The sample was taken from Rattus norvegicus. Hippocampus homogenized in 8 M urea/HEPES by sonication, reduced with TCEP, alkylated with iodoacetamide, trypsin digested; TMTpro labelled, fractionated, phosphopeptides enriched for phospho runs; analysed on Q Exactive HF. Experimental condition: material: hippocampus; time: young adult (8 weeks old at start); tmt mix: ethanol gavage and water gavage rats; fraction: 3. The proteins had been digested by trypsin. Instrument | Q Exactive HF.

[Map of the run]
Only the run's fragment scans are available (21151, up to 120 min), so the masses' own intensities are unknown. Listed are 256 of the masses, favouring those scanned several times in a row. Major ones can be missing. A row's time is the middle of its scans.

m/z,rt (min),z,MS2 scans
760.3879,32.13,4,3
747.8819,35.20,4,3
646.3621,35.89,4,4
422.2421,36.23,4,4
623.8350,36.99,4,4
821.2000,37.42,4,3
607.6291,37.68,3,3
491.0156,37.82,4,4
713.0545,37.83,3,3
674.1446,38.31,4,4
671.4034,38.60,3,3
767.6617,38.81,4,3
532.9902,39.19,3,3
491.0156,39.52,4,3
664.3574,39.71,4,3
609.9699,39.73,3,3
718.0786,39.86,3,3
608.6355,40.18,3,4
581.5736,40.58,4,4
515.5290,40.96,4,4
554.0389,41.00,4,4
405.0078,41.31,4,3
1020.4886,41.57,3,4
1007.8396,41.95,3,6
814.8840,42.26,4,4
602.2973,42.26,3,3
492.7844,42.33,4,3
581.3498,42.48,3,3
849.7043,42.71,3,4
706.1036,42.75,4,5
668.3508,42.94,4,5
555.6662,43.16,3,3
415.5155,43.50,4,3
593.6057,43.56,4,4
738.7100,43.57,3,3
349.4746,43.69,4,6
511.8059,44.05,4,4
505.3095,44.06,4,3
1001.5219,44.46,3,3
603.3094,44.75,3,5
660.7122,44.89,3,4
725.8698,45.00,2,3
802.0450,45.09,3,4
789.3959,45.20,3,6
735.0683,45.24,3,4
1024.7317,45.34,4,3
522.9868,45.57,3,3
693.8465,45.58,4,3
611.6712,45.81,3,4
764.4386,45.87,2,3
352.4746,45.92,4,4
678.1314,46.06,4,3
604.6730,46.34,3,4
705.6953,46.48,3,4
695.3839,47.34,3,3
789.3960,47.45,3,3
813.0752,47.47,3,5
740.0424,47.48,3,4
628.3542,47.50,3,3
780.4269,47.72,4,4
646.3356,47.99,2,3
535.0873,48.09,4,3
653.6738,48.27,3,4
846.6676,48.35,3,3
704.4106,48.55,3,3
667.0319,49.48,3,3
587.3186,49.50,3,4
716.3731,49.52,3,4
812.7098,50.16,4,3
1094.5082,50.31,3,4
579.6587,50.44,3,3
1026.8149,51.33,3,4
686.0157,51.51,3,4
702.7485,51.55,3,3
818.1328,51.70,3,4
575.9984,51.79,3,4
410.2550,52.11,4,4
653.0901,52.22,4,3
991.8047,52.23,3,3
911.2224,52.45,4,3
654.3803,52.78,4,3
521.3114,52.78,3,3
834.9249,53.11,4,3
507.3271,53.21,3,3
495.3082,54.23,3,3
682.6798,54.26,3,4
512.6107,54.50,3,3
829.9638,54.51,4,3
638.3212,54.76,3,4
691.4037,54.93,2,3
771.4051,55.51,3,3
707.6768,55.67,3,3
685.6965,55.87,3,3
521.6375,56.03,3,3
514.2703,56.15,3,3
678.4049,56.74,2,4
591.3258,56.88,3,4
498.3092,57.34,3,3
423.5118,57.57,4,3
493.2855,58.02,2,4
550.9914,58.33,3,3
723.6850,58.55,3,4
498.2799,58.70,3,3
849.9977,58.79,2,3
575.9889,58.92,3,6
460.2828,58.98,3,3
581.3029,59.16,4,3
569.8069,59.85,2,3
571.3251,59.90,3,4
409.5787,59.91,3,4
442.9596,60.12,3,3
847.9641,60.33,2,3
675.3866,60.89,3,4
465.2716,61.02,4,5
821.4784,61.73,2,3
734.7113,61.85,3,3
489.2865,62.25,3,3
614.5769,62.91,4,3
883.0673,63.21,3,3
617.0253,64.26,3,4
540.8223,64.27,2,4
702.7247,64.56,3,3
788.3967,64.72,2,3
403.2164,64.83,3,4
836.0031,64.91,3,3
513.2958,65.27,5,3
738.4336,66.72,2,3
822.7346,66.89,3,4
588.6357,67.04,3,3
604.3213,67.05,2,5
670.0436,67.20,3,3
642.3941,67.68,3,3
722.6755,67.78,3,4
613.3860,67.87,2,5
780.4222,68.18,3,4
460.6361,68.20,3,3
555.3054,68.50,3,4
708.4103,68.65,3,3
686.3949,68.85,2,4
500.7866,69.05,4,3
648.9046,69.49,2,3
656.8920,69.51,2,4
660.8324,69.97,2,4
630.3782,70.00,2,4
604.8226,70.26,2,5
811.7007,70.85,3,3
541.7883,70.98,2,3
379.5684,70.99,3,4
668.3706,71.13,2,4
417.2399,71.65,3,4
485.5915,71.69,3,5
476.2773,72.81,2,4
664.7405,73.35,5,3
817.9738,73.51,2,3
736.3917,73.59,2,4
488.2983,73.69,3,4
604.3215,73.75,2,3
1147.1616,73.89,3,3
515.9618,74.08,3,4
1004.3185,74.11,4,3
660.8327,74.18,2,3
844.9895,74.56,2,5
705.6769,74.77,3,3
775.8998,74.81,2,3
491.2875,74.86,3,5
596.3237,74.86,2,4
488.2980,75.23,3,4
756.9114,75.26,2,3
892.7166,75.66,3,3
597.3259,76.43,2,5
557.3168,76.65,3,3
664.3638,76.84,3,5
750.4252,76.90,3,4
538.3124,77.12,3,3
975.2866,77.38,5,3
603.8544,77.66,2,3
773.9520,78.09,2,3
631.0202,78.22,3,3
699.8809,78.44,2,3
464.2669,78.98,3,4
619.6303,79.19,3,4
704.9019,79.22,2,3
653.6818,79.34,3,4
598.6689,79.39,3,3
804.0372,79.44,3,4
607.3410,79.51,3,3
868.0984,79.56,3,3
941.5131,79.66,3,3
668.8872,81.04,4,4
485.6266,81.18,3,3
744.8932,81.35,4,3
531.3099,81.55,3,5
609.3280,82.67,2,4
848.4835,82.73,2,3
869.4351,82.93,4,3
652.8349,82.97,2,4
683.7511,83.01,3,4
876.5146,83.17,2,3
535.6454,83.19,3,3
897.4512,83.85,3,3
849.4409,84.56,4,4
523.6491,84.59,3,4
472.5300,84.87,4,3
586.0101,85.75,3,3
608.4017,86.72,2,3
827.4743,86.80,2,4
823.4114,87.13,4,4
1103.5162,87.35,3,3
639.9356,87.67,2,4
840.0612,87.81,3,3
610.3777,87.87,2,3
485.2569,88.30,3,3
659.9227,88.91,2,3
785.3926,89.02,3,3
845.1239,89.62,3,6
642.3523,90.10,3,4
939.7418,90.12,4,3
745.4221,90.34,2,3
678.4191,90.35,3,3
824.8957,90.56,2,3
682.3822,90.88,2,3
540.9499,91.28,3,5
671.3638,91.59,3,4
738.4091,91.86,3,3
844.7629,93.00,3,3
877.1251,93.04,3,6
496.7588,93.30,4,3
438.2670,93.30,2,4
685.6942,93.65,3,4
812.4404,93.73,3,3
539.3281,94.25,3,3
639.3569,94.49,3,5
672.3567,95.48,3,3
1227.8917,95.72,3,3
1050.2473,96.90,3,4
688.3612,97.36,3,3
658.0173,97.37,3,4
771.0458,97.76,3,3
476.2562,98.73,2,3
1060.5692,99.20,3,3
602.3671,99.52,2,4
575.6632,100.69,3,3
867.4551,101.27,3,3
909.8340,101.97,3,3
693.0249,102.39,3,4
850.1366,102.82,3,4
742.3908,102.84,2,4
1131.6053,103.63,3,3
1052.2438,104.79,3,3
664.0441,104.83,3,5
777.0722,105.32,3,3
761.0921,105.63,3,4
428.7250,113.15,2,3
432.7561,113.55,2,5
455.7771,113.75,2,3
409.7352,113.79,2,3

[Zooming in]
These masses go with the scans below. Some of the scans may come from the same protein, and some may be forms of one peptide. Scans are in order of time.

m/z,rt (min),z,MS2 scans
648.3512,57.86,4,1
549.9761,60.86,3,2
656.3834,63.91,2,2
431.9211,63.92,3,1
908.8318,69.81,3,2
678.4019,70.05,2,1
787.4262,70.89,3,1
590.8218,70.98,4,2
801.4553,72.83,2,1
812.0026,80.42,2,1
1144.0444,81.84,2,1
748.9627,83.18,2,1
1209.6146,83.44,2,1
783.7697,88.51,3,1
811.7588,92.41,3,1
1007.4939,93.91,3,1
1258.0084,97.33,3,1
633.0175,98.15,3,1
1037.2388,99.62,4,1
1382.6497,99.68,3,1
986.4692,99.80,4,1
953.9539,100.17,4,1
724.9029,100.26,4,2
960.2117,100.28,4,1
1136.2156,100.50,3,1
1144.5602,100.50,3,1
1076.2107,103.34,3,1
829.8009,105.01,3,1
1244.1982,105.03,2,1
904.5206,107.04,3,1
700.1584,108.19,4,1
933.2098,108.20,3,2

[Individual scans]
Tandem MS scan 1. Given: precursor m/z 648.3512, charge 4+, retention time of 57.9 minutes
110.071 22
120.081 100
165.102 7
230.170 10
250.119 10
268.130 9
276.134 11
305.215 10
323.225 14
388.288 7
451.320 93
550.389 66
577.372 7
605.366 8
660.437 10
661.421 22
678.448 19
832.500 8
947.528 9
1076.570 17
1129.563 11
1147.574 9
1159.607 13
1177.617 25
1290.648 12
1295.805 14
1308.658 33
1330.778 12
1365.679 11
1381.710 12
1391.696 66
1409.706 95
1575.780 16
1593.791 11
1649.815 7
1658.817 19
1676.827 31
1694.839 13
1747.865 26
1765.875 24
Candidate peptides: {"YVHK(tmtpro)DETMTPSTAFQVK(tmtpro)": "99%"}
Protein: Contactin-1 (Cntn1, Q63198)
What each peak is: 110.07 (H immonium), 120.08 (F immonium), 276.13 (internal FQ), 305.22 (cleaved tag), 451.32 (y1+), 550.39 (y2+), 660.44 (y3-H2O+), 661.42 (y3-NH3+), 678.45 (y3+), 832.50 (b4+), 947.53 (b5+), 1076.57 (b6+), 1159.61 (b7-H2O+), 1177.62 (b7+), 1290.65 (b8-H2O+), 1308.66 (b8+), 1381.71 (a9+), 1391.70 (b9-H2O+), 1409.71 (b9+), 1575.78 (b11-H2O+), 1593.79 (b11+), 1676.83 (b12-H2O+), 1694.84 (b12+), 1747.87 (b13-H2O+), 1765.88 (b13+)

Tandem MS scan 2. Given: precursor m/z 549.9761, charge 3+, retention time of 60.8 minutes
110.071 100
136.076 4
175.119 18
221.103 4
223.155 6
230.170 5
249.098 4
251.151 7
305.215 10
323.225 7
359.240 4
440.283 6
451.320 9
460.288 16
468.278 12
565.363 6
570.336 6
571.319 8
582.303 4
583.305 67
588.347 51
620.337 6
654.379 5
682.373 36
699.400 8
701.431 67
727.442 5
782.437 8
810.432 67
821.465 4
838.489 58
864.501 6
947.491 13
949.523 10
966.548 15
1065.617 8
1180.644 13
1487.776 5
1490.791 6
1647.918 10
Candidate peptides: {"(tmtpro)-YDVQHLQTALR": "99%"}
Protein: Golgi SNAP receptor complex member 2 (Gosr2, O35165)
What each peak is: 110.07 (H immonium), 136.08 (Y immonium), 175.12 (y1+), 223.16 (internal HL-CO), 251.15 (internal HL), 305.22 (cleaved tag), 359.24 (y3+), 440.28 (a1+), 460.29 (y4+), 468.28 (b1+), 570.34 (y5-H2O+), 571.32 (y5-NH3+), 583.31 (b2+), 588.35 (y5+), 654.38 (a3+), 682.37 (b3+), 701.43 (y6+), 782.44 (a4+), 810.43 (b4+), 821.47 (y7-NH3+), 838.49 (y7+), 947.49 (b5+), 949.52 (y8-NH3+), 966.55 (y8+), 1065.62 (y9+), 1180.64 (y10+), 1647.92 (p+)

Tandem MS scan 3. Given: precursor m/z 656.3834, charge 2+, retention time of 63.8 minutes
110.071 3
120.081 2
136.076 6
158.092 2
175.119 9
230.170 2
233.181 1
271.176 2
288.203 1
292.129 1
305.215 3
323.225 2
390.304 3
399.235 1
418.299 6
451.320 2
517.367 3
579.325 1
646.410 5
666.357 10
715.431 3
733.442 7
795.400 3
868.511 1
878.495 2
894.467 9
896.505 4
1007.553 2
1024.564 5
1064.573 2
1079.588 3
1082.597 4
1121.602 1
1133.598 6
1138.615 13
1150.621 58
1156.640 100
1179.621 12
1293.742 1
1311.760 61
Candidate peptides: {"(tmtpro)-IVESYQIR": "99%"}
Protein: Contactin-1 (Cntn1, Q63198)
What each peak is: 136.08 (Y immonium), 158.09 (y1-NH3+), 175.12 (y1+), 271.18 (y2-NH3+), 288.20 (y2+), 305.22 (cleaved tag), 390.30 (a1+), 399.24 (y3-NH3+), 418.30 (b1+), 517.37 (b2+), 579.33 (y4+), 646.41 (b3+), 666.36 (y5+), 715.43 (b4-H2O+), 733.44 (b4+), 795.40 (y6+), 868.51 (a5+), 878.50 (b5-H2O+), 894.47 (y7+), 896.51 (b5+), 1024.56 (b6+), 1311.76 (p+)

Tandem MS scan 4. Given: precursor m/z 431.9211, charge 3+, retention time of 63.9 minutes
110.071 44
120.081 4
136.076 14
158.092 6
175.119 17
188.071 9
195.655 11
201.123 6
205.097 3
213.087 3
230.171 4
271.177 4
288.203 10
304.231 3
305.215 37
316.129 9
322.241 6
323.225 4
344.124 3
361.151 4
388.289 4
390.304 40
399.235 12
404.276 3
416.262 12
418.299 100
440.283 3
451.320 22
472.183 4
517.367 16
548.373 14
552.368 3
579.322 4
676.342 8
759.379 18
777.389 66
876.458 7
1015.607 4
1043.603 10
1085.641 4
Candidate peptides: {"(tmtpro)-IVES(-h2o)YQIR": "50%", "(tmtpro)-IVE(-h2o)SYQIR": "40%"}
Protein: Contactin-1 (Cntn1, Q63198)
What each peak is (first sequence): 136.08 (Y immonium), 158.09 (y1-NH3+), 175.12 (y1+), 271.18 (y2-NH3+), 288.20 (y2+), 305.22 (cleaved tag), 361.15 (internal S(-h2o)YQ), 390.30 (a1+), 399.24 (y3-NH3+), 416.26 (y3+), 418.30 (b1+), 517.37 (b2+), 579.32 (y4+), 759.38 (y6-H2O+), 777.39 (y6+), 876.46 (y7+)

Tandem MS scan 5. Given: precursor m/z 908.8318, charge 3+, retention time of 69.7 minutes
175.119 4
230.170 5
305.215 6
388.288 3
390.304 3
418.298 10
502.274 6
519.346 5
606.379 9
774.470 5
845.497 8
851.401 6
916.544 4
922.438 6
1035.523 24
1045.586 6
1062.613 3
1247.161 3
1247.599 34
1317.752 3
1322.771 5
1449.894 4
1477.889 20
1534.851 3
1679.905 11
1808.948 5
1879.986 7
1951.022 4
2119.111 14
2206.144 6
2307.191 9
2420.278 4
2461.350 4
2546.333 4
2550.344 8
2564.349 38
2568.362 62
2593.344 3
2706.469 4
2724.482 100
Candidate peptides: {"(tmtpro)-LTSPAAAEK(tmtpro)PDLAGYEAQGAR": "99%"}
Protein: G-protein-signaling modulator 1 (Gpsm1, Q9R080)
What each peak is: 175.12 (y1+), 305.22 (cleaved tag), 390.30 (a1+), 418.30 (b1+), 502.27 (y5+), 519.35 (b2+), 606.38 (b3+), 774.47 (b5+), 851.40 (y8+), 916.54 (b7+), 922.44 (y9+), 1035.52 (y10+), 1045.59 (b8+), 1247.60 (y12+), 1449.89 (a9+), 1477.89 (b9+), 1679.91 (y13+), 1808.95 (y14+), 1879.99 (y15+), 1951.02 (y16+), 2119.11 (y18+), 2206.14 (y19+), 2307.19 (y20+), 2724.48 (p+)

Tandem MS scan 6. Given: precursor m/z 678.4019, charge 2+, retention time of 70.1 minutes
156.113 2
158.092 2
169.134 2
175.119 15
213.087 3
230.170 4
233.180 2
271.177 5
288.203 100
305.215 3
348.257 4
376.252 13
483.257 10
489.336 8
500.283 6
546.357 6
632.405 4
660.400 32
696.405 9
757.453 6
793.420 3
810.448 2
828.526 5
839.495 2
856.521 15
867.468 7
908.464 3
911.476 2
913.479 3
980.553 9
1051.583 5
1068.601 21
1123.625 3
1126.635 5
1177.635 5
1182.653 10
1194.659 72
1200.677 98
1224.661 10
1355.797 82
Candidate peptides: {"(tmtpro)-ALGNPVPDIR": "99%"}
Protein: Contactin-1 (Cntn1, Q63198)
What each peak is: 158.09 (y1-NH3+), 175.12 (y1+), 213.09 (internal PD), 271.18 (y2-NH3+), 288.20 (y2+), 305.22 (cleaved tag), 348.26 (a1+), 376.25 (b1+), 483.26 (y4-NH3+), 489.34 (b2+), 500.28 (y4+), 546.36 (b3+), 632.41 (a4+), 660.40 (b4+), 696.41 (y6+), 757.45 (b5+), 793.42 (y7-NH3+), 810.45 (y7+), 828.53 (a6+), 839.50 (b6-NH3+), 856.52 (b6+), 867.47 (y8+), 980.55 (y9+), 1051.58 (b8-NH3+), 1068.60 (b8+), 1355.80 (p+)

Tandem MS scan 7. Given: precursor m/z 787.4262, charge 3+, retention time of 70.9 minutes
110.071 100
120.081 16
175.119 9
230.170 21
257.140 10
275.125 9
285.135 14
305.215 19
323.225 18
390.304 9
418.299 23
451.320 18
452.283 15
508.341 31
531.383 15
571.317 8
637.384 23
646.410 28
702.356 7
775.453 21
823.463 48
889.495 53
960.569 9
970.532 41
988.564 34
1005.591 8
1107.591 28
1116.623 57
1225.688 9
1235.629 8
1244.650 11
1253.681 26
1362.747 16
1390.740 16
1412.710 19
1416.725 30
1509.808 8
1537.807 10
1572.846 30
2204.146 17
Candidate peptides: {"(tmtpro)-LIDENVQHHFWEGK(tmtpro)": "99%"}
Protein: Scrapie-responsive protein 1 (Scrg1, Q9Z0K6)
What each peak is: 110.07 (H immonium), 120.08 (F immonium), 257.14 (internal HF-CO), 275.13 (internal HH), 285.14 (internal HF), 305.22 (cleaved tag), 390.30 (a1+), 418.30 (b1+), 451.32 (y1+), 508.34 (y2+), 531.38 (b2+), 637.38 (y3+), 646.41 (b3+), 775.45 (b4+), 823.46 (y4+), 889.50 (b5+), 960.57 (a6+), 970.53 (y5+), 988.56 (b6+), 1107.59 (y6+), 1116.62 (b7+), 1225.69 (a8+), 1244.65 (y7+), 1253.68 (b8+), 1362.75 (a9+), 1390.74 (b9+), 1509.81 (a10+), 1537.81 (b10+)

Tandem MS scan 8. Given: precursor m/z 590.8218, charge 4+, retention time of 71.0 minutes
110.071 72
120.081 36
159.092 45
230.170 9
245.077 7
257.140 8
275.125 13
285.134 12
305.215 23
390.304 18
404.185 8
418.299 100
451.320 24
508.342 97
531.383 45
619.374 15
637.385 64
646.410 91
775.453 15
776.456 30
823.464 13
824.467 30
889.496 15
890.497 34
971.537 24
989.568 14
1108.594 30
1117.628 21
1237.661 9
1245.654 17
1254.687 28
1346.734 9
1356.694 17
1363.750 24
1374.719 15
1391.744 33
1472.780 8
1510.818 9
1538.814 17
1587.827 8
Same neutral mass as scan 7, in a different charge state and at about the same time. Shared peaks include scan 7's b2+, b3+, b4+, b5+, y1+, y2+, y3+ and y4+.
Candidate peptides: {"(tmtpro)-LIDENVQHHFWEGK(tmtpro)": "99%"}
Protein: Scrapie-responsive protein 1 (Scrg1, Q9Z0K6)
What each peak is: 110.07 (H immonium), 120.08 (F immonium), 159.09 (W immonium), 245.08 (internal DE), 257.14 (internal HF-CO), 275.13 (internal HH), 285.13 (internal HF), 305.22 (cleaved tag), 390.30 (a1+), 418.30 (b1+), 451.32 (y1+), 508.34 (y2+), 531.38 (b2+), 619.37 (y3-H2O+), 637.39 (y3+), 646.41 (b3+), 775.45 (b4+), 823.46 (y4+), 889.50 (b5+), 971.54 (b6-NH3+)

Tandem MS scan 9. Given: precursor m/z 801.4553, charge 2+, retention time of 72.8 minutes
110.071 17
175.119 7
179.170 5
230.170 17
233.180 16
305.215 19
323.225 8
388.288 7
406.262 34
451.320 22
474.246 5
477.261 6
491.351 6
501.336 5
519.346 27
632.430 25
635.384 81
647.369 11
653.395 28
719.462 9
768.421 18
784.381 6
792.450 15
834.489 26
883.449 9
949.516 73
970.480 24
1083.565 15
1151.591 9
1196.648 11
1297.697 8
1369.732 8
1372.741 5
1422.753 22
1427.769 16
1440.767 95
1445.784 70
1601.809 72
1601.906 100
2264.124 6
Candidate peptides: {"(tmtpro)-TILSDDW(ox)K(tmtpro)": "90%"}
Protein: Contactin-1 (Cntn1, Q63198)
What each peak is: 305.22 (cleaved tag), 406.26 (b1+), 451.32 (y1+), 491.35 (a2+), 501.34 (b2-H2O+), 519.35 (b2+), 632.43 (b3+), 635.38 (y2-H2O+), 653.40 (y2+), 719.46 (b4+), 768.42 (y3+), 792.45 (p-H2O++), 834.49 (b5+), 883.45 (y4+), 949.52 (b6+), 970.48 (y5+), 1083.57 (y6+), 1151.59 (b7+), 1196.65 (y7+), 1601.91 (p+)

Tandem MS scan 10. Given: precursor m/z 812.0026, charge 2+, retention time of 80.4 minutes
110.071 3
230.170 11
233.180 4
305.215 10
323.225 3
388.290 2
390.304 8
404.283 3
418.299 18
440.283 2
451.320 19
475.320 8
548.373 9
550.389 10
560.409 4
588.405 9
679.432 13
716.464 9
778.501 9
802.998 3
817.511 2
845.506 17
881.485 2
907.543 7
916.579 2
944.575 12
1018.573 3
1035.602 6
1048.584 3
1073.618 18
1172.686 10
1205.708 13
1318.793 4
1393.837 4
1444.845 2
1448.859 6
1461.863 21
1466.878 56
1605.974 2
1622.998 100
Candidate peptides: {"(tmtpro)-IGLQEVEVK(tmtpro)": "99%"}
Protein: Complement C3 (C3, P01026)
What each peak is: 305.22 (cleaved tag), 390.30 (a1+), 418.30 (b1+), 451.32 (y1+), 475.32 (b2+), 550.39 (y2+), 560.41 (a3+), 588.41 (b3+), 679.43 (y3+), 716.46 (b4+), 778.50 (y4+), 803.00 (p-H2O++), 817.51 (a5+), 845.51 (b5+), 907.54 (y5+), 916.58 (a6+), 944.58 (b6+), 1018.57 (y6-NH3+), 1035.60 (y6+), 1073.62 (b7+), 1172.69 (b8+), 1205.71 (y8+), 1623.00 (p+)

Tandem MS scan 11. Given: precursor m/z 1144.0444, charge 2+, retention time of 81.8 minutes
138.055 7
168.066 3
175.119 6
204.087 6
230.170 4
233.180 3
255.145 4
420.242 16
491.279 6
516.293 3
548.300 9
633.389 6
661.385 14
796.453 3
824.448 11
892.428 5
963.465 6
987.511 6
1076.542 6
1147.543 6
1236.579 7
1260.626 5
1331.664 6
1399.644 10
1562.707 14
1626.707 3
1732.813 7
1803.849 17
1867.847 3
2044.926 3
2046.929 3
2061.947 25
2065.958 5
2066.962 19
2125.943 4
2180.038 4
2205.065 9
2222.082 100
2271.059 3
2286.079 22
Candidate peptides: {"(tmtpro)-DAGIYYC(cam)LASNNYGM(ox)VR": "99%"}
Protein: Contactin-1 (Cntn1, Q63198)
What each peak is: 175.12 (y1+), 420.24 (b1+), 491.28 (b2+), 548.30 (b3+), 633.39 (a4+), 661.39 (b4+), 796.45 (a5+), 824.45 (b5+), 892.43 (y8-CH4SO+), 963.47 (y9-CH4SO+), 987.51 (b6+), 1076.54 (y10-CH4SO+), 1147.54 (b7+), 1236.58 (y11-CH4SO+), 1260.63 (b8+), 1331.66 (b9+), 1399.64 (y12-CH4SO+), 1562.71 (y13-CH4SO+), 1626.71 (y13+), 1732.81 (y15-CH4SO+), 1803.85 (y16-CH4SO+), 1867.85 (y16+)

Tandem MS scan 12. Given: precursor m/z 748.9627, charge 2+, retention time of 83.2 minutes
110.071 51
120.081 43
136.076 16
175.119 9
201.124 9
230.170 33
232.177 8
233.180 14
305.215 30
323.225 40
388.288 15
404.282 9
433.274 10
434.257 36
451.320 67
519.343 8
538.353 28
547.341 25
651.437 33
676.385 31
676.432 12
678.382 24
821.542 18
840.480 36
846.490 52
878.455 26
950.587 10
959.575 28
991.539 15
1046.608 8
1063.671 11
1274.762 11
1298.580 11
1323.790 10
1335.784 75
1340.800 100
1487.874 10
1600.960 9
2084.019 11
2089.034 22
Candidate peptides: {"(tmtpro)-ELEAVLSK(tmtpro)": "99%"}
Protein: Methionyl-tRNA formyltransferase, mitochondrial (Mtfmt, Q5I0C5)
What each peak is: 305.22 (cleaved tag), 434.26 (b1+), 451.32 (y1+), 519.34 (a2+), 538.35 (y2+), 547.34 (b2+), 651.44 (y3+), 676.39 (b3+), 821.54 (y5+), 846.49 (b5+), 950.59 (y6+), 959.58 (b6+), 1046.61 (b7+), 1063.67 (y7+)

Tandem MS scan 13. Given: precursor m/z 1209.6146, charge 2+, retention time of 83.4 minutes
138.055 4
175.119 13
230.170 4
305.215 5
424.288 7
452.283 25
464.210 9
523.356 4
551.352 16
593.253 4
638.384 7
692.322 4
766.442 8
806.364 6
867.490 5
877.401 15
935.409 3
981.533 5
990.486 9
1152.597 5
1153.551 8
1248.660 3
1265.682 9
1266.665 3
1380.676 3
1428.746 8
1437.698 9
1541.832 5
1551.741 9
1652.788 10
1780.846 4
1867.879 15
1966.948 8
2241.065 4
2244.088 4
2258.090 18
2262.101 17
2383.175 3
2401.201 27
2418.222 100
Candidate peptides: {"(tmtpro)-FVSQTNGNLYIANVESSDR": "99%"}
Protein: Contactin-1 (Cntn1, Q63198)
What each peak is: 175.12 (y1+), 305.22 (cleaved tag), 424.29 (a1+), 452.28 (b1+), 464.21 (y4+), 523.36 (a2+), 551.35 (b2+), 593.25 (y5+), 638.38 (b3+), 692.32 (y6+), 766.44 (b4+), 806.36 (y7+), 867.49 (b5+), 877.40 (y8+), 981.53 (b6+), 990.49 (y9+), 1152.60 (b8+), 1153.55 (y10+), 1248.66 (b9-NH3+), 1265.68 (b9+), 1380.68 (y12+), 1428.75 (b10+), 1437.70 (y13+), 1541.83 (b11+), 1551.74 (y14+), 1652.79 (y15+), 1780.85 (y16+), 1867.88 (y17+), 1966.95 (y18+), 2418.22 (p+)

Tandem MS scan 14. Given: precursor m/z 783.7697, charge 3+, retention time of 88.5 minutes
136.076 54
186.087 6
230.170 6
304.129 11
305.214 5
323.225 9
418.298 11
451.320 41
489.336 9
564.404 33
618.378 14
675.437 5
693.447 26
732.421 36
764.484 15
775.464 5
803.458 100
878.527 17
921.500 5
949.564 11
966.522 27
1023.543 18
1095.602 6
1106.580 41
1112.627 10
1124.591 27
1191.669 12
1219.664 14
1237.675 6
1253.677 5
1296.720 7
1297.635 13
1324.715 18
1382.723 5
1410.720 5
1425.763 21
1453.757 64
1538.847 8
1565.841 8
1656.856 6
Candidate peptides: {"(tmtpro)-IAENAYGTIYANAELK(tmtpro)": "99%"}
Protein: Contactin-1 (Cntn1, Q63198)
What each peak is: 136.08 (Y immonium), 186.09 (internal NA), 305.21 (cleaved tag), 418.30 (b1+), 451.32 (y1+), 489.34 (b2+), 564.40 (y2+), 618.38 (b3+), 675.44 (y3-H2O+), 693.45 (y3+), 732.42 (b4+), 764.48 (y4+), 775.46 (a5+), 803.46 (b5+), 878.53 (y5+), 949.56 (y6+), 966.52 (b6+), 1023.54 (b7+), 1095.60 (y7-NH3+), 1106.58 (b8-H2O+), 1112.63 (y7+), 1124.59 (b8+), 1219.66 (b9-H2O+), 1237.68 (b9+), 1382.72 (b10-H2O+), 1453.76 (b11-H2O+), 1656.86 (b13+)

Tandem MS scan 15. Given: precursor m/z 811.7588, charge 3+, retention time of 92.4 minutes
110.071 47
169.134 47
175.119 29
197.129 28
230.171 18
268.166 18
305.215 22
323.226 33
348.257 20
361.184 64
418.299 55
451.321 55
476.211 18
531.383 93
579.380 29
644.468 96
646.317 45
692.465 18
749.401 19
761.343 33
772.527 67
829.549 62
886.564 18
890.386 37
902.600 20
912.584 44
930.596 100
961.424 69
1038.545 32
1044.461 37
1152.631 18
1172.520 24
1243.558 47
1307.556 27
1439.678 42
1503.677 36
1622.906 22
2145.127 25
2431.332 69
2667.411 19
Candidate peptides: {"(tmtpro)-ILLQGTPVAQM(ox)AEDAVDGER": "99%"}
Protein: Complement C3 (C3, P01026)
What each peak is: 169.13 (internal PV-CO), 175.12 (y1+), 197.13 (internal PV), 268.17 (internal PVA), 305.22 (cleaved tag), 361.18 (y3+), 418.30 (b1+), 476.21 (y4+), 531.38 (b2+), 644.47 (b3+), 646.32 (y6+), 761.34 (y7+), 772.53 (b4+), 829.55 (b5+), 890.39 (y8+), 902.60 (a6+), 912.58 (b6-H2O+), 930.60 (b6+), 961.42 (y9+), 1044.46 (y10-CH4SO+), 1172.52 (y11-CH4SO+), 1243.56 (y12-CH4SO+), 1307.56 (y12+), 1439.68 (y14-CH4SO+), 1503.68 (y14+)

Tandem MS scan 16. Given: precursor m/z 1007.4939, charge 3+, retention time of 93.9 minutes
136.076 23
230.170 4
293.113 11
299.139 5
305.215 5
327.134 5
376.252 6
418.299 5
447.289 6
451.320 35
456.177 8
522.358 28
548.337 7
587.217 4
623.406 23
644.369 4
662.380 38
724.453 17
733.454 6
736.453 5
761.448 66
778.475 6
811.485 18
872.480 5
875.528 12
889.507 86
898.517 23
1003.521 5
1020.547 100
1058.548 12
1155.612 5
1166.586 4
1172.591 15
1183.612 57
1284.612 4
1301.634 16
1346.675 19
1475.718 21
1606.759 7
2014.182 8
Candidate peptides: {"(tmtpro)-AATNVQMYYEMIENC(cam)SSTTAK(tmtpro)": "99%"}
Protein: Prosaposin receptor GPR37 (Gpr37, Q9QYC6)
What each peak is: 136.08 (Y immonium), 293.11 (internal YE), 299.14 (internal YY-CO), 305.22 (cleaved tag), 327.13 (internal YY), 376.25 (b1+), 447.29 (b2+), 451.32 (y1+), 456.18 (internal YYE), 522.36 (y2+), 548.34 (b3+), 587.22 (internal MYYE), 623.41 (y3+), 644.37 (b4-H2O+), 662.38 (b4+), 724.45 (y4+), 733.45 (a5+), 761.45 (b5+), 811.49 (y5+), 872.48 (b6-NH3+), 889.51 (b6+), 898.52 (y6+), 1003.52 (b7-NH3+), 1020.55 (b7+), 1058.55 (y7+), 1155.61 (a8+), 1166.59 (b8-NH3+), 1172.59 (y8+), 1183.61 (b8+), 1284.61 (y9-NH3+), 1301.63 (y9+), 1346.68 (b9+), 1475.72 (b10+), 1606.76 (b11+)

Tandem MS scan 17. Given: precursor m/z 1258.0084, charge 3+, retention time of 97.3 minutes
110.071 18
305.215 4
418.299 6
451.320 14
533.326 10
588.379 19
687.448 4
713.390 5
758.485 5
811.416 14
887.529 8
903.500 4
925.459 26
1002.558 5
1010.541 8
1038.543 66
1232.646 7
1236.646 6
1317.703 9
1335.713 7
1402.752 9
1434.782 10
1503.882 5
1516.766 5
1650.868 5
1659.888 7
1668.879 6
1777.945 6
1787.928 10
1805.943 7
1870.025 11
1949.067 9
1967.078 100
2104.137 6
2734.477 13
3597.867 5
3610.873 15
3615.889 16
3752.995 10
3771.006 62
Candidate peptides: {"(tmtpro)-LDYDNIPTVVFSHPPIGTVGLTEDEAVHK(tmtpro)": "99%"}
Protein: Glutathione reductase (Gsr, P70619)
What each peak is: 110.07 (H immonium), 305.22 (cleaved tag), 418.30 (b1+), 451.32 (y1+), 533.33 (b2+), 588.38 (y2+), 687.45 (y3+), 758.49 (y4+), 811.42 (b4+), 887.53 (y5+), 925.46 (b5+), 1002.56 (y6+), 1038.54 (b6+), 1232.65 (y8+), 1236.65 (b8+), 1317.70 (b9-H2O+), 1335.71 (b9+), 1402.75 (y10+), 1434.78 (b10+), 1650.87 (b12-H2O+), 1659.89 (y13+), 1668.88 (b12+), 1777.95 (a13+), 1787.93 (b13-H2O+), 1805.94 (b13+), 1870.03 (y15+), 1949.07 (y16-H2O+), 1967.08 (y16+), 2104.14 (y17+), 2734.48 (y23+)

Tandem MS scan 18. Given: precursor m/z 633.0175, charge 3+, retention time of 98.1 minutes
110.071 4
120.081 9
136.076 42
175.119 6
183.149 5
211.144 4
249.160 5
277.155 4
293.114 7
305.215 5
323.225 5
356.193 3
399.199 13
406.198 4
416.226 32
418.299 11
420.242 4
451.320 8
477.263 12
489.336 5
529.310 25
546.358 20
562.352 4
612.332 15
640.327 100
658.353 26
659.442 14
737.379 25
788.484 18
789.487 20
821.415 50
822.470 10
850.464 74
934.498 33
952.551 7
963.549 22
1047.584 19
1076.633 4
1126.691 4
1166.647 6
Candidate peptides: {"(tmtpro)-DGYPIILYEIPSGR": "99%"}
Protein: Jouberin (Ahi1, Q6DTM3)
What each peak is: 136.08 (Y immonium), 175.12 (y1+), 183.15 (internal PI-CO), 211.14 (internal PI), 249.16 (internal LY-CO), 277.16 (internal LY), 293.11 (internal YE), 305.22 (cleaved tag), 399.20 (y4-NH3+), 406.20 (internal LYE), 416.23 (y4+), 420.24 (b1+), 477.26 (b2+), 529.31 (y5+), 612.33 (a3+), 640.33 (b3+), 658.35 (y6+), 737.38 (b4+), 821.42 (y7+), 822.47 (a5+), 850.46 (b5+), 934.50 (y8+), 963.55 (b6+), 1047.58 (y9+), 1076.63 (b7+)

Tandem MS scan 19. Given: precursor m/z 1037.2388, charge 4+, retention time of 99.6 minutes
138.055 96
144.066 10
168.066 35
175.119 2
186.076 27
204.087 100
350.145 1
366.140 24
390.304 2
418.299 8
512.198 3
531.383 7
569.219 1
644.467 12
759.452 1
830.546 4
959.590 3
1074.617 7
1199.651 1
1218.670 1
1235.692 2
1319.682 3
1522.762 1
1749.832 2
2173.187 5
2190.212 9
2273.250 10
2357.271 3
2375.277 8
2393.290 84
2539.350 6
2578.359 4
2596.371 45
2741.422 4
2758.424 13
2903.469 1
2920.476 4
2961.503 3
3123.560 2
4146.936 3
Candidate peptides: {"(tmtpro)-ILIWEDGSLEINNITR carrying about 1956 Da of N-glycan of unsettled composition": "90%"}
Protein: Contactin-1 (Cntn1, Q63198)
What each peak is: 138.06 (HexNAc fragment oxonium), 144.07 (HexNAc fragment oxonium), 168.07 (HexNAc-2H2O oxonium), 175.12 (y1+), 186.08 (HexNAc-H2O oxonium), 204.09 (HexNAc oxonium), 366.14 (HexHexNAc oxonium), 390.30 (a1+), 418.30 (b1+), 512.20 (HexHexNAcFuc oxonium), 531.38 (b2+), 644.47 (b3+), 830.55 (b4+), 959.59 (b5+), 1074.62 (b6+), 1218.67 (b8+), 2190.21 (Y0+), 2393.29 (Y1+), 2539.35 (Y1+Fuc+), 2596.37 (Y2+), 2758.42 (Y3+), 2920.48 (Y4+)

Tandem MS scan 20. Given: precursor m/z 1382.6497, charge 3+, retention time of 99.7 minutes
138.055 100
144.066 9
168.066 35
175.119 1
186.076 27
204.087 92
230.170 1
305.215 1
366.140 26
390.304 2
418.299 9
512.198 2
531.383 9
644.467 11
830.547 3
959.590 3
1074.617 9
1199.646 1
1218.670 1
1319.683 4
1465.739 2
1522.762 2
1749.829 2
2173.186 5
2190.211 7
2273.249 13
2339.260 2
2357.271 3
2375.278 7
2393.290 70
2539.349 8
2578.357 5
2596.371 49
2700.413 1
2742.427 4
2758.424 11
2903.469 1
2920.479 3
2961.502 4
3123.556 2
Candidate peptides: {"(tmtpro)-ILIWEDGSLEINNITR carrying about 1956 Da of N-glycan of unsettled composition": "90%"}
Protein: Contactin-1 (Cntn1, Q63198)
What each peak is: 138.06 (HexNAc fragment oxonium), 144.07 (HexNAc fragment oxonium), 168.07 (HexNAc-2H2O oxonium), 175.12 (y1+), 186.08 (HexNAc-H2O oxonium), 204.09 (HexNAc oxonium), 305.22 (cleaved tag), 366.14 (HexHexNAc oxonium), 390.30 (a1+), 418.30 (b1+), 512.20 (HexHexNAcFuc oxonium), 531.38 (b2+), 644.47 (b3+), 830.55 (b4+), 959.59 (b5+), 1074.62 (b6+), 1218.67 (b8+), 2190.21 (Y0+), 2393.29 (Y1+), 2539.35 (Y1+Fuc+), 2596.37 (Y2+), 2742.43 (Y2+Fuc+), 2758.42 (Y3+), 2920.48 (Y4+)

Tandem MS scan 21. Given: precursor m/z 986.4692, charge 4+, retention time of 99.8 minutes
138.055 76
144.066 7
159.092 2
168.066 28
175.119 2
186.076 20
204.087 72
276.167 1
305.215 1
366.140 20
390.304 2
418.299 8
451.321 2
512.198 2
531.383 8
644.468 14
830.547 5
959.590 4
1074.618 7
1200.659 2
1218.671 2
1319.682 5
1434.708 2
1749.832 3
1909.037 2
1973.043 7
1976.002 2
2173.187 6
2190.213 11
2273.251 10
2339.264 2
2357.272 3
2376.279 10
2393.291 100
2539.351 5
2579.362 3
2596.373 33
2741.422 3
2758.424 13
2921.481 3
Candidate peptides: {"(tmtpro)-ILIWEDGSLEINNITR plus an N-glycan near 1753 Da; its composition is open": "90%"}
Protein: Contactin-1 (Cntn1, Q63198)
What each peak is: 138.06 (HexNAc fragment oxonium), 144.07 (HexNAc fragment oxonium), 159.09 (W immonium), 168.07 (HexNAc-2H2O oxonium), 175.12 (y1+), 186.08 (HexNAc-H2O oxonium), 204.09 (HexNAc oxonium), 276.17 (y2+), 305.22 (cleaved tag), 366.14 (HexHexNAc oxonium), 390.30 (a1+), 418.30 (b1+), 512.20 (HexHexNAcFuc oxonium), 531.38 (b2+), 644.47 (b3+), 830.55 (b4+), 959.59 (b5+), 1074.62 (b6+), 1200.66 (b8-H2O+), 1218.67 (b8+), 2190.21 (Y0+), 2393.29 (Y1+), 2539.35 (Y1+Fuc+), 2596.37 (Y2+), 2758.42 (Y3+)

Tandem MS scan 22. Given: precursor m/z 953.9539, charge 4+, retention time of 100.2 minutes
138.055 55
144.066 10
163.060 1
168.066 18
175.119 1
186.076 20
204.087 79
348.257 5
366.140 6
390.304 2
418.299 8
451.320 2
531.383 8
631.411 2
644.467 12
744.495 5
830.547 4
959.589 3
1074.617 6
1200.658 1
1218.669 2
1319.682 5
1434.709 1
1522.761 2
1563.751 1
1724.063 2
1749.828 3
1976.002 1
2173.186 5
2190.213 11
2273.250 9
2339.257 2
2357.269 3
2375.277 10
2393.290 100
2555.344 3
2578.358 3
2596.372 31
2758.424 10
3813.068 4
Candidate peptides: {"(tmtpro)-ILIWEDGSLEINN(HexNAc4Hex5)ITR": "90%"}
Protein: Contactin-1 (Cntn1, Q63198)
What each peak is: 138.06 (HexNAc fragment oxonium), 144.07 (HexNAc fragment oxonium), 168.07 (HexNAc-2H2O oxonium), 175.12 (y1+), 186.08 (HexNAc-H2O oxonium), 204.09 (HexNAc oxonium), 366.14 (HexHexNAc oxonium), 390.30 (a1+), 418.30 (b1+), 531.38 (b2+), 644.47 (b3+), 830.55 (b4+), 959.59 (b5+), 1074.62 (b6+), 1200.66 (b8-H2O+), 1218.67 (b8+), 2190.21 (Y0+), 2393.29 (Y1+), 2596.37 (Y2+), 2758.42 (Y3+)

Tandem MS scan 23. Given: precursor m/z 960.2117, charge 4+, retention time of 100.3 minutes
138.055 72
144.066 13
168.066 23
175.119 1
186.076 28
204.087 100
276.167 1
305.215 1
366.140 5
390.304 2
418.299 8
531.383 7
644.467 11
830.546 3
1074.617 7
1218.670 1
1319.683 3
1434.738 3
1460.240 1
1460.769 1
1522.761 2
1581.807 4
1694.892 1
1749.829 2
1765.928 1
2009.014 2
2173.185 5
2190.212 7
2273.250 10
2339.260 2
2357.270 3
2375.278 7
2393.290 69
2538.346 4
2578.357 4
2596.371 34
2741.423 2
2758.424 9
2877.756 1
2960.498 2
Candidate peptides: {"(tmtpro)-ILIWEDGSLEINNITR plus an N-glycan near 1648 Da; its composition is open": "90%"}
Protein: Contactin-1 (Cntn1, Q63198)
What each peak is: 138.06 (HexNAc fragment oxonium), 144.07 (HexNAc fragment oxonium), 168.07 (HexNAc-2H2O oxonium), 175.12 (y1+), 186.08 (HexNAc-H2O oxonium), 204.09 (HexNAc oxonium), 276.17 (y2+), 305.22 (cleaved tag), 366.14 (HexHexNAc oxonium), 390.30 (a1+), 418.30 (b1+), 531.38 (b2+), 644.47 (b3+), 830.55 (b4+), 1074.62 (b6+), 1218.67 (b8+), 2190.21 (Y0+), 2393.29 (Y1+), 2596.37 (Y2+), 2758.42 (Y3+)

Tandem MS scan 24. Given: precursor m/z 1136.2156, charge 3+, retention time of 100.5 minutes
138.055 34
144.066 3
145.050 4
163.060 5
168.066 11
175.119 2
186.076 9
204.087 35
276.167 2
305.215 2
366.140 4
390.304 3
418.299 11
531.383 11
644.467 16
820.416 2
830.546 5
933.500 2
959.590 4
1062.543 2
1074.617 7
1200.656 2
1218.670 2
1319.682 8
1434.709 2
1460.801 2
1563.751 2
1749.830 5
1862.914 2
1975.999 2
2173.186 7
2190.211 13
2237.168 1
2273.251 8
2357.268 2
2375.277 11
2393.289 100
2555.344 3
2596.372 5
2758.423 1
Candidate peptides: {"(tmtpro)-ILIWEDGSLEINN(HexNAc2Hex5)ITR": "90%"}
Protein: Contactin-1 (Cntn1, Q63198)
What each peak is: 138.06 (HexNAc fragment oxonium), 144.07 (HexNAc fragment oxonium), 168.07 (HexNAc-2H2O oxonium), 175.12 (y1+), 186.08 (HexNAc-H2O oxonium), 204.09 (HexNAc oxonium), 276.17 (y2+), 305.22 (cleaved tag), 366.14 (HexHexNAc oxonium), 390.30 (a1+), 418.30 (b1+), 531.38 (b2+), 644.47 (b3+), 830.55 (b4+), 959.59 (b5+), 1074.62 (b6+), 1200.66 (b8-H2O+), 1218.67 (b8+), 1460.80 (b10+), 2190.21 (Y0+), 2393.29 (Y1+), 2596.37 (Y2+), 2758.42 (Y3+)

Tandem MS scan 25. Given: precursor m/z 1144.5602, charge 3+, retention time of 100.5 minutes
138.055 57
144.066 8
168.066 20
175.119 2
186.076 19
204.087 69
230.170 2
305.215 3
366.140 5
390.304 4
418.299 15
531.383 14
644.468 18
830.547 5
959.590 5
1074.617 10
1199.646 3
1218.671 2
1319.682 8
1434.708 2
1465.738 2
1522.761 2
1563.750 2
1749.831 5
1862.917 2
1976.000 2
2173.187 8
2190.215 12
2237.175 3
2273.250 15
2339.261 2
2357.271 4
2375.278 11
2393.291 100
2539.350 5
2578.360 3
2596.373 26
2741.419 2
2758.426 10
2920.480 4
Candidate peptides: {"(tmtpro)-ILIWEDGSLEINN(HexNAc3Hex3Fuc1)ITR": "90%"}
Protein: Contactin-1 (Cntn1, Q63198)
What each peak is: 138.06 (HexNAc fragment oxonium), 144.07 (HexNAc fragment oxonium), 168.07 (HexNAc-2H2O oxonium), 175.12 (y1+), 186.08 (HexNAc-H2O oxonium), 204.09 (HexNAc oxonium), 305.22 (cleaved tag), 366.14 (HexHexNAc oxonium), 390.30 (a1+), 418.30 (b1+), 531.38 (b2+), 644.47 (b3+), 830.55 (b4+), 959.59 (b5+), 1074.62 (b6+), 1218.67 (b8+), 2190.22 (Y0+), 2393.29 (Y1+), 2539.35 (Y1+Fuc+), 2596.37 (Y2+), 2758.43 (Y3+), 2920.48 (Y4+)

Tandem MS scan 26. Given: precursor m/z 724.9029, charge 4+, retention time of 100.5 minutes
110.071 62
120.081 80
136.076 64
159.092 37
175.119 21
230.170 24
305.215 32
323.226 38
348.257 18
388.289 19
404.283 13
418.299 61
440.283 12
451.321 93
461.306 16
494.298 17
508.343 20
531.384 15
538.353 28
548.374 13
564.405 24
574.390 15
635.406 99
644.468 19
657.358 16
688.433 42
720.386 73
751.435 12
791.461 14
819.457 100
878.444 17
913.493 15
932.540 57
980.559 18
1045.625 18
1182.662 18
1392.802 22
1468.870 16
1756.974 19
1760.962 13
Candidate peptides: {"(tmtpro)-GDVSGVLIAGGENGNIILYDPSK(tmtpro)": "90%"}
Protein: Protein transport protein Sec31A (Sec31a, Q9Z2Q1)
What each peak is: 136.08 (Y immonium), 305.22 (cleaved tag), 451.32 (y1+), 538.35 (y2+), 635.41 (y3+), 720.39 (b5+), 791.46 (a6+), 819.46 (b6+), 913.49 (y5+), 932.54 (b7+), 1045.63 (b8+)

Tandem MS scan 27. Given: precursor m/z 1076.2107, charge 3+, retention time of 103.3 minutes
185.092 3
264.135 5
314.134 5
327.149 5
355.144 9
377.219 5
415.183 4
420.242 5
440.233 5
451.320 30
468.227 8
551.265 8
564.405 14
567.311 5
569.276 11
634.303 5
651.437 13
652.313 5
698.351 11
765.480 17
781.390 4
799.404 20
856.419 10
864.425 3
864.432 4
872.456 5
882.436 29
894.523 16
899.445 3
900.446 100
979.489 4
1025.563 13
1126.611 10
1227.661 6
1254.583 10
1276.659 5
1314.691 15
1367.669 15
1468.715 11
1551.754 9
Candidate peptides: {"(tmtpro)-DFMTTPPC(cam)ITTETISTTMENSLK(tmtpro)": "99%"}
Protein: Band 4.1-like protein 1 (Epb41l1, Q9WTP0)
What each peak is: 355.14 (internal PPC(cam)), 420.24 (b1+), 451.32 (y1+), 468.23 (internal PPC(cam)I), 564.41 (y2+), 567.31 (b2+), 569.28 (internal PPC(cam)IT), 651.44 (y3+), 698.35 (b3+), 765.48 (y4+), 781.39 (b4-H2O+), 799.40 (b4+), 872.46 (a5+), 882.44 (b5-H2O+), 894.52 (y5+), 900.45 (b5+), 979.49 (b6-H2O+), 1025.56 (y6+), 1126.61 (y7+), 1227.66 (y8+), 1254.58 (b8+), 1314.69 (y9+), 1367.67 (b9+), 1468.72 (b10+), 1551.75 (b11-H2O+)

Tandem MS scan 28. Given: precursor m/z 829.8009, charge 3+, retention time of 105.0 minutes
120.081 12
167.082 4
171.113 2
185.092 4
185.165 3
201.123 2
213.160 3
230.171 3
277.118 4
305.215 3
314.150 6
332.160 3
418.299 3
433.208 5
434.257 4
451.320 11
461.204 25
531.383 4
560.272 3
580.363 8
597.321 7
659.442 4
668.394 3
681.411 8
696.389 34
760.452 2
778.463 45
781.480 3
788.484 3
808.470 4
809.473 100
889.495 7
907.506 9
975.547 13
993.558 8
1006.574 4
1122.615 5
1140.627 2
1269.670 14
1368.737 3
Candidate peptides: {"(tmtpro)-EYVLPSFEVLVEPTEK(tmtpro)": "99%"}
Protein: Complement C3 (C3, P01026)
What each peak is: 120.08 (F immonium), 167.08 (internal PS-H2O), 185.09 (internal PS), 185.17 (internal VL-CO), 213.16 (internal VL), 277.12 (internal FE), 305.22 (cleaved tag), 314.15 (internal PSF-H2O), 332.16 (internal PSF), 434.26 (b1+), 451.32 (y1+), 461.20 (internal PSFE), 560.27 (internal PSFEV), 580.36 (y2+), 597.32 (b2+), 668.39 (a3+), 681.41 (y3+), 696.39 (b3+), 760.45 (y4-H2O+), 778.46 (y4+), 781.48 (a4+), 809.47 (b4+), 889.50 (y5-H2O+), 907.51 (y5+), 975.55 (b6-H2O+), 993.56 (b6+), 1006.57 (y6+), 1122.62 (b7-H2O+), 1140.63 (b7+), 1269.67 (b8+), 1368.74 (b9+)

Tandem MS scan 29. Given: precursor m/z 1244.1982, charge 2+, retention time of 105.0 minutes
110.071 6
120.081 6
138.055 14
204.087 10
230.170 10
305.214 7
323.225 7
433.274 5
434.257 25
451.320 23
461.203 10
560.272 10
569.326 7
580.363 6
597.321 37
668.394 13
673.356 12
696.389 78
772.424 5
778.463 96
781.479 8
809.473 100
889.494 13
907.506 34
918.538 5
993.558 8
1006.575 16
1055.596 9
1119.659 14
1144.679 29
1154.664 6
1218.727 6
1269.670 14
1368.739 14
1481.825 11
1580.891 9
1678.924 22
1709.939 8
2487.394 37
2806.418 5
The same neutral mass as scan 28, at another charge and at about the same time. The peaks in common include scan 28's b6+, b8+, b9+, y1+, y2+, y4+, y5+ and y6+.
Candidate peptides: {"(tmtpro)-EYVLPSFEVLVEPTEK(tmtpro)": "99%"}
Protein: Complement C3 (C3, P01026)
What each peak is: 120.08 (F immonium), 305.21 (cleaved tag), 434.26 (b1+), 451.32 (y1+), 461.20 (internal PSFE), 560.27 (internal PSFEV), 569.33 (a2+), 580.36 (y2+), 597.32 (b2+), 668.39 (a3+), 673.36 (internal PSFEVL), 696.39 (b3+), 778.46 (y4+), 781.48 (a4+), 809.47 (b4+), 889.49 (y5-H2O+), 907.51 (y5+), 993.56 (b6+), 1006.58 (y6+), 1119.66 (y7+), 1218.73 (y8+), 1269.67 (b8+), 1368.74 (b9+), 1481.83 (b10+), 1580.89 (b11+), 1678.92 (y12+), 1709.94 (b12+), 2487.39 (p+)

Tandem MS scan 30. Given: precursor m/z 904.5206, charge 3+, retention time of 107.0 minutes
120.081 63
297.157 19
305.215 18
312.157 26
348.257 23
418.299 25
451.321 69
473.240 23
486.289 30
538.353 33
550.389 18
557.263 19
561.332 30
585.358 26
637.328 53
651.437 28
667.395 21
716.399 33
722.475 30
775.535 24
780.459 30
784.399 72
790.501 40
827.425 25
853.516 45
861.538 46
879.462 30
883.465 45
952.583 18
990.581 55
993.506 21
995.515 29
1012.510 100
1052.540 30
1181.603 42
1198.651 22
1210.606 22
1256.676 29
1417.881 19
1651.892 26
Candidate peptides: {"(tmtpro)-SIFQPC(cam)LSGPPLLLPTIVTTPR": "60%", "anything else": "40%"}
Protein: Cullin-9 (Cul9, A0A0G2K652), if the peptide is right
What each peak is: 120.08 (F immonium), 305.22 (cleaved tag), 780.46 (b4+), 1417.88 (y13+)

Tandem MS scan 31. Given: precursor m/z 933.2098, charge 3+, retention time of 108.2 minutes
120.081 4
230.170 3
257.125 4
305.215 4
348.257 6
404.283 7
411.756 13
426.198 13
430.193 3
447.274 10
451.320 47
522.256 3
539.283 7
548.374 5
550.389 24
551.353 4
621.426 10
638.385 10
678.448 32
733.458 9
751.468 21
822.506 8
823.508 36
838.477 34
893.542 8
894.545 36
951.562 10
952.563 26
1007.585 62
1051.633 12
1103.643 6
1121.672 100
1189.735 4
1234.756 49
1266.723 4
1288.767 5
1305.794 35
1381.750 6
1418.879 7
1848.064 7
Candidate peptides: {"(tmtpro)-VFSLAANLIAIDSQVLC(cam)GAVK(tmtpro)": "99%"}
Protein: a variant or close relative of Complement C3 (C3, P01026)
What each peak is: 120.08 (F immonium), 257.13 (internal AAN), 305.22 (cleaved tag), 404.28 (b1+), 430.19 (internal DSQV), 451.32 (y1+), 550.39 (y2+), 551.35 (b2+), 621.43 (y3+), 638.39 (b3+), 678.45 (y4+), 733.46 (b4-H2O+), 751.47 (b4+), 822.51 (b5+), 838.48 (y5+), 893.54 (b6+), 951.56 (y6+), 1007.59 (b7+), 1103.64 (b8-NH3+)

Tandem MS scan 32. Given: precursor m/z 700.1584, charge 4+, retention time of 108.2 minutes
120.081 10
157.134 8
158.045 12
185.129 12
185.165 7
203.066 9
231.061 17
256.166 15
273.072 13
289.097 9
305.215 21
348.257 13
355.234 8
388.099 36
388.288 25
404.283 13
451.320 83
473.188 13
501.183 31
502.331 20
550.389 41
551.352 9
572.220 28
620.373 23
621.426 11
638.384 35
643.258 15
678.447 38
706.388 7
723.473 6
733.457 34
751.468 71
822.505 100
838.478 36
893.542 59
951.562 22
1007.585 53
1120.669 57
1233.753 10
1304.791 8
Same neutral mass as scan 31, in a different charge state and at about the same time. The peaks in common include that scan's b6+, b7+, y1+, y2+, y3+, y4+, y5+ and y6+.
Candidate peptides: {"(tmtpro)-VFSLAANLIAIDSQVLC(cam)GAVK(tmtpro)": "99%"}
Protein: a variant or close relative of Complement C3 (C3, P01026)
What each peak is: 120.08 (F immonium), 157.13 (internal LA-CO), 185.13 (internal LA), 203.07 (internal DS), 256.17 (internal LAA), 289.10 (internal C(cam)GA), 305.22 (cleaved tag), 404.28 (b1+), 451.32 (y1+), 550.39 (y2+), 551.35 (b2+), 620.37 (b3-H2O+), 621.43 (y3+), 638.38 (b3+), 678.45 (y4+), 723.47 (a4+), 733.46 (b4-H2O+), 751.47 (b4+), 822.51 (b5+), 838.48 (y5+), 893.54 (b6+), 951.56 (y6+), 1007.59 (b7+), 1120.67 (b8+), 1233.75 (b9+), 1304.79 (b10+)

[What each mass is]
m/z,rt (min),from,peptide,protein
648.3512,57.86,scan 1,YVHK(tmtpro)DETMTPSTAFQVK(tmtpro),Cntn1
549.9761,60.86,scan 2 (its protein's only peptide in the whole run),(tmtpro)-YDVQHLQTALR,Gosr2 (rests on one peptide)
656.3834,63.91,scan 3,(tmtpro)-IVESYQIR,Cntn1
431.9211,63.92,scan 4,(tmtpro)-IVES(-h2o)YQIR (site uncertain),Cntn1
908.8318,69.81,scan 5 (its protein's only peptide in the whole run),(tmtpro)-LTSPAAAEK(tmtpro)PDLAGYEAQGAR,Gpsm1 (rests on one peptide)
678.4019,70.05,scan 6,(tmtpro)-ALGNPVPDIR,Cntn1
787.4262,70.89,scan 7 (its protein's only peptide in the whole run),(tmtpro)-LIDENVQHHFWEGK(tmtpro),Scrg1 (rests on one peptide)
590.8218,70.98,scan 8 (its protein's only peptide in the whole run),(tmtpro)-LIDENVQHHFWEGK(tmtpro),Scrg1 (rests on one peptide)
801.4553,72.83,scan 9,(tmtpro)-TILSDDW(ox)K(tmtpro),Cntn1
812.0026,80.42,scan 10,(tmtpro)-IGLQEVEVK(tmtpro),C3
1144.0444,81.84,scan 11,(tmtpro)-DAGIYYC(cam)LASNNYGM(ox)VR,Cntn1
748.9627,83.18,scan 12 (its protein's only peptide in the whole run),(tmtpro)-ELEAVLSK(tmtpro),Mtfmt (rests on one peptide)
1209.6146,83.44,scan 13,(tmtpro)-FVSQTNGNLYIANVESSDR,Cntn1
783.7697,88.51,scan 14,(tmtpro)-IAENAYGTIYANAELK(tmtpro),Cntn1
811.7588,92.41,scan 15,(tmtpro)-ILLQGTPVAQM(ox)AEDAVDGER,C3
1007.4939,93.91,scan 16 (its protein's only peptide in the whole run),(tmtpro)-AATNVQMYYEMIENC(cam)SSTTAK(tmtpro),Gpr37 (rests on one peptide)
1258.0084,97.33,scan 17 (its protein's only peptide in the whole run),(tmtpro)-LDYDNIPTVVFSHPPIGTVGLTEDEAVHK(tmtpro),Gsr (rests on one peptide)
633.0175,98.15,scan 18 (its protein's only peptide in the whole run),(tmtpro)-DGYPIILYEIPSGR,Ahi1 (rests on one peptide)
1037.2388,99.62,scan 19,(tmtpro)-ILIWEDGSLEINNITR carrying about 1956 Da of N-glycan of unsettled composition,Cntn1
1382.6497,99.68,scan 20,"(tmtpro)-ILIWEDGSLEINNITR with an N-glycan of about 1956 Da, composition not settled",Cntn1
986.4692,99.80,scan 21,"(tmtpro)-ILIWEDGSLEINNITR with an N-glycan of about 1753 Da, composition not settled",Cntn1
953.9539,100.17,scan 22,(tmtpro)-ILIWEDGSLEINN(HexNAc4Hex5)ITR,Cntn1
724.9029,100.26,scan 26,(tmtpro)-GDVSGVLIAGGENGNIILYDPSK(tmtpro),Sec31a
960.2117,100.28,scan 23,"(tmtpro)-ILIWEDGSLEINNITR, glycosylated (about 1648 Da of glycan, composition uncertain)",Cntn1
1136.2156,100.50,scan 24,(tmtpro)-ILIWEDGSLEINN(HexNAc2Hex5)ITR,Cntn1
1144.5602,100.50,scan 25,(tmtpro)-ILIWEDGSLEINN(HexNAc3Hex3Fuc1)ITR,Cntn1
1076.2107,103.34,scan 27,(tmtpro)-DFMTTPPC(cam)ITTETISTTMENSLK(tmtpro),Epb41l1
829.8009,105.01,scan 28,(tmtpro)-EYVLPSFEVLVEPTEK(tmtpro),C3
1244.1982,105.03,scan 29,(tmtpro)-EYVLPSFEVLVEPTEK(tmtpro),C3
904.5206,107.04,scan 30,(tmtpro)-SIFQPC(cam)LSGPPLLLPTIVTTPR (uncertain),"Cul9, if the peptide is right"
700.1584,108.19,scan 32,(tmtpro)-VFSLAANLIAIDSQVLC(cam)GAVK(tmtpro),a variant or close relative of C3
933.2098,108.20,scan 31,(tmtpro)-VFSLAANLIAIDSQVLC(cam)GAVK(tmtpro),a variant or close relative of C3

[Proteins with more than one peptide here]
- Scans 1, 3, 4, 6, 9, 11, 13, 14, 19, 20, 21, 22, 23, 24 and 25: 8 peptides of Contactin-1 (Cntn1, Q63198). These scans cover residues 108-124, 188-206, 265-274, 392-407, 461-476, 645-652, 769-785 and 838-845 of its 1021 residues.
- Scans 10, 15, 28, 29, 31 and 32: 4 peptides of Complement C3 (C3, P01026) or of its close relatives.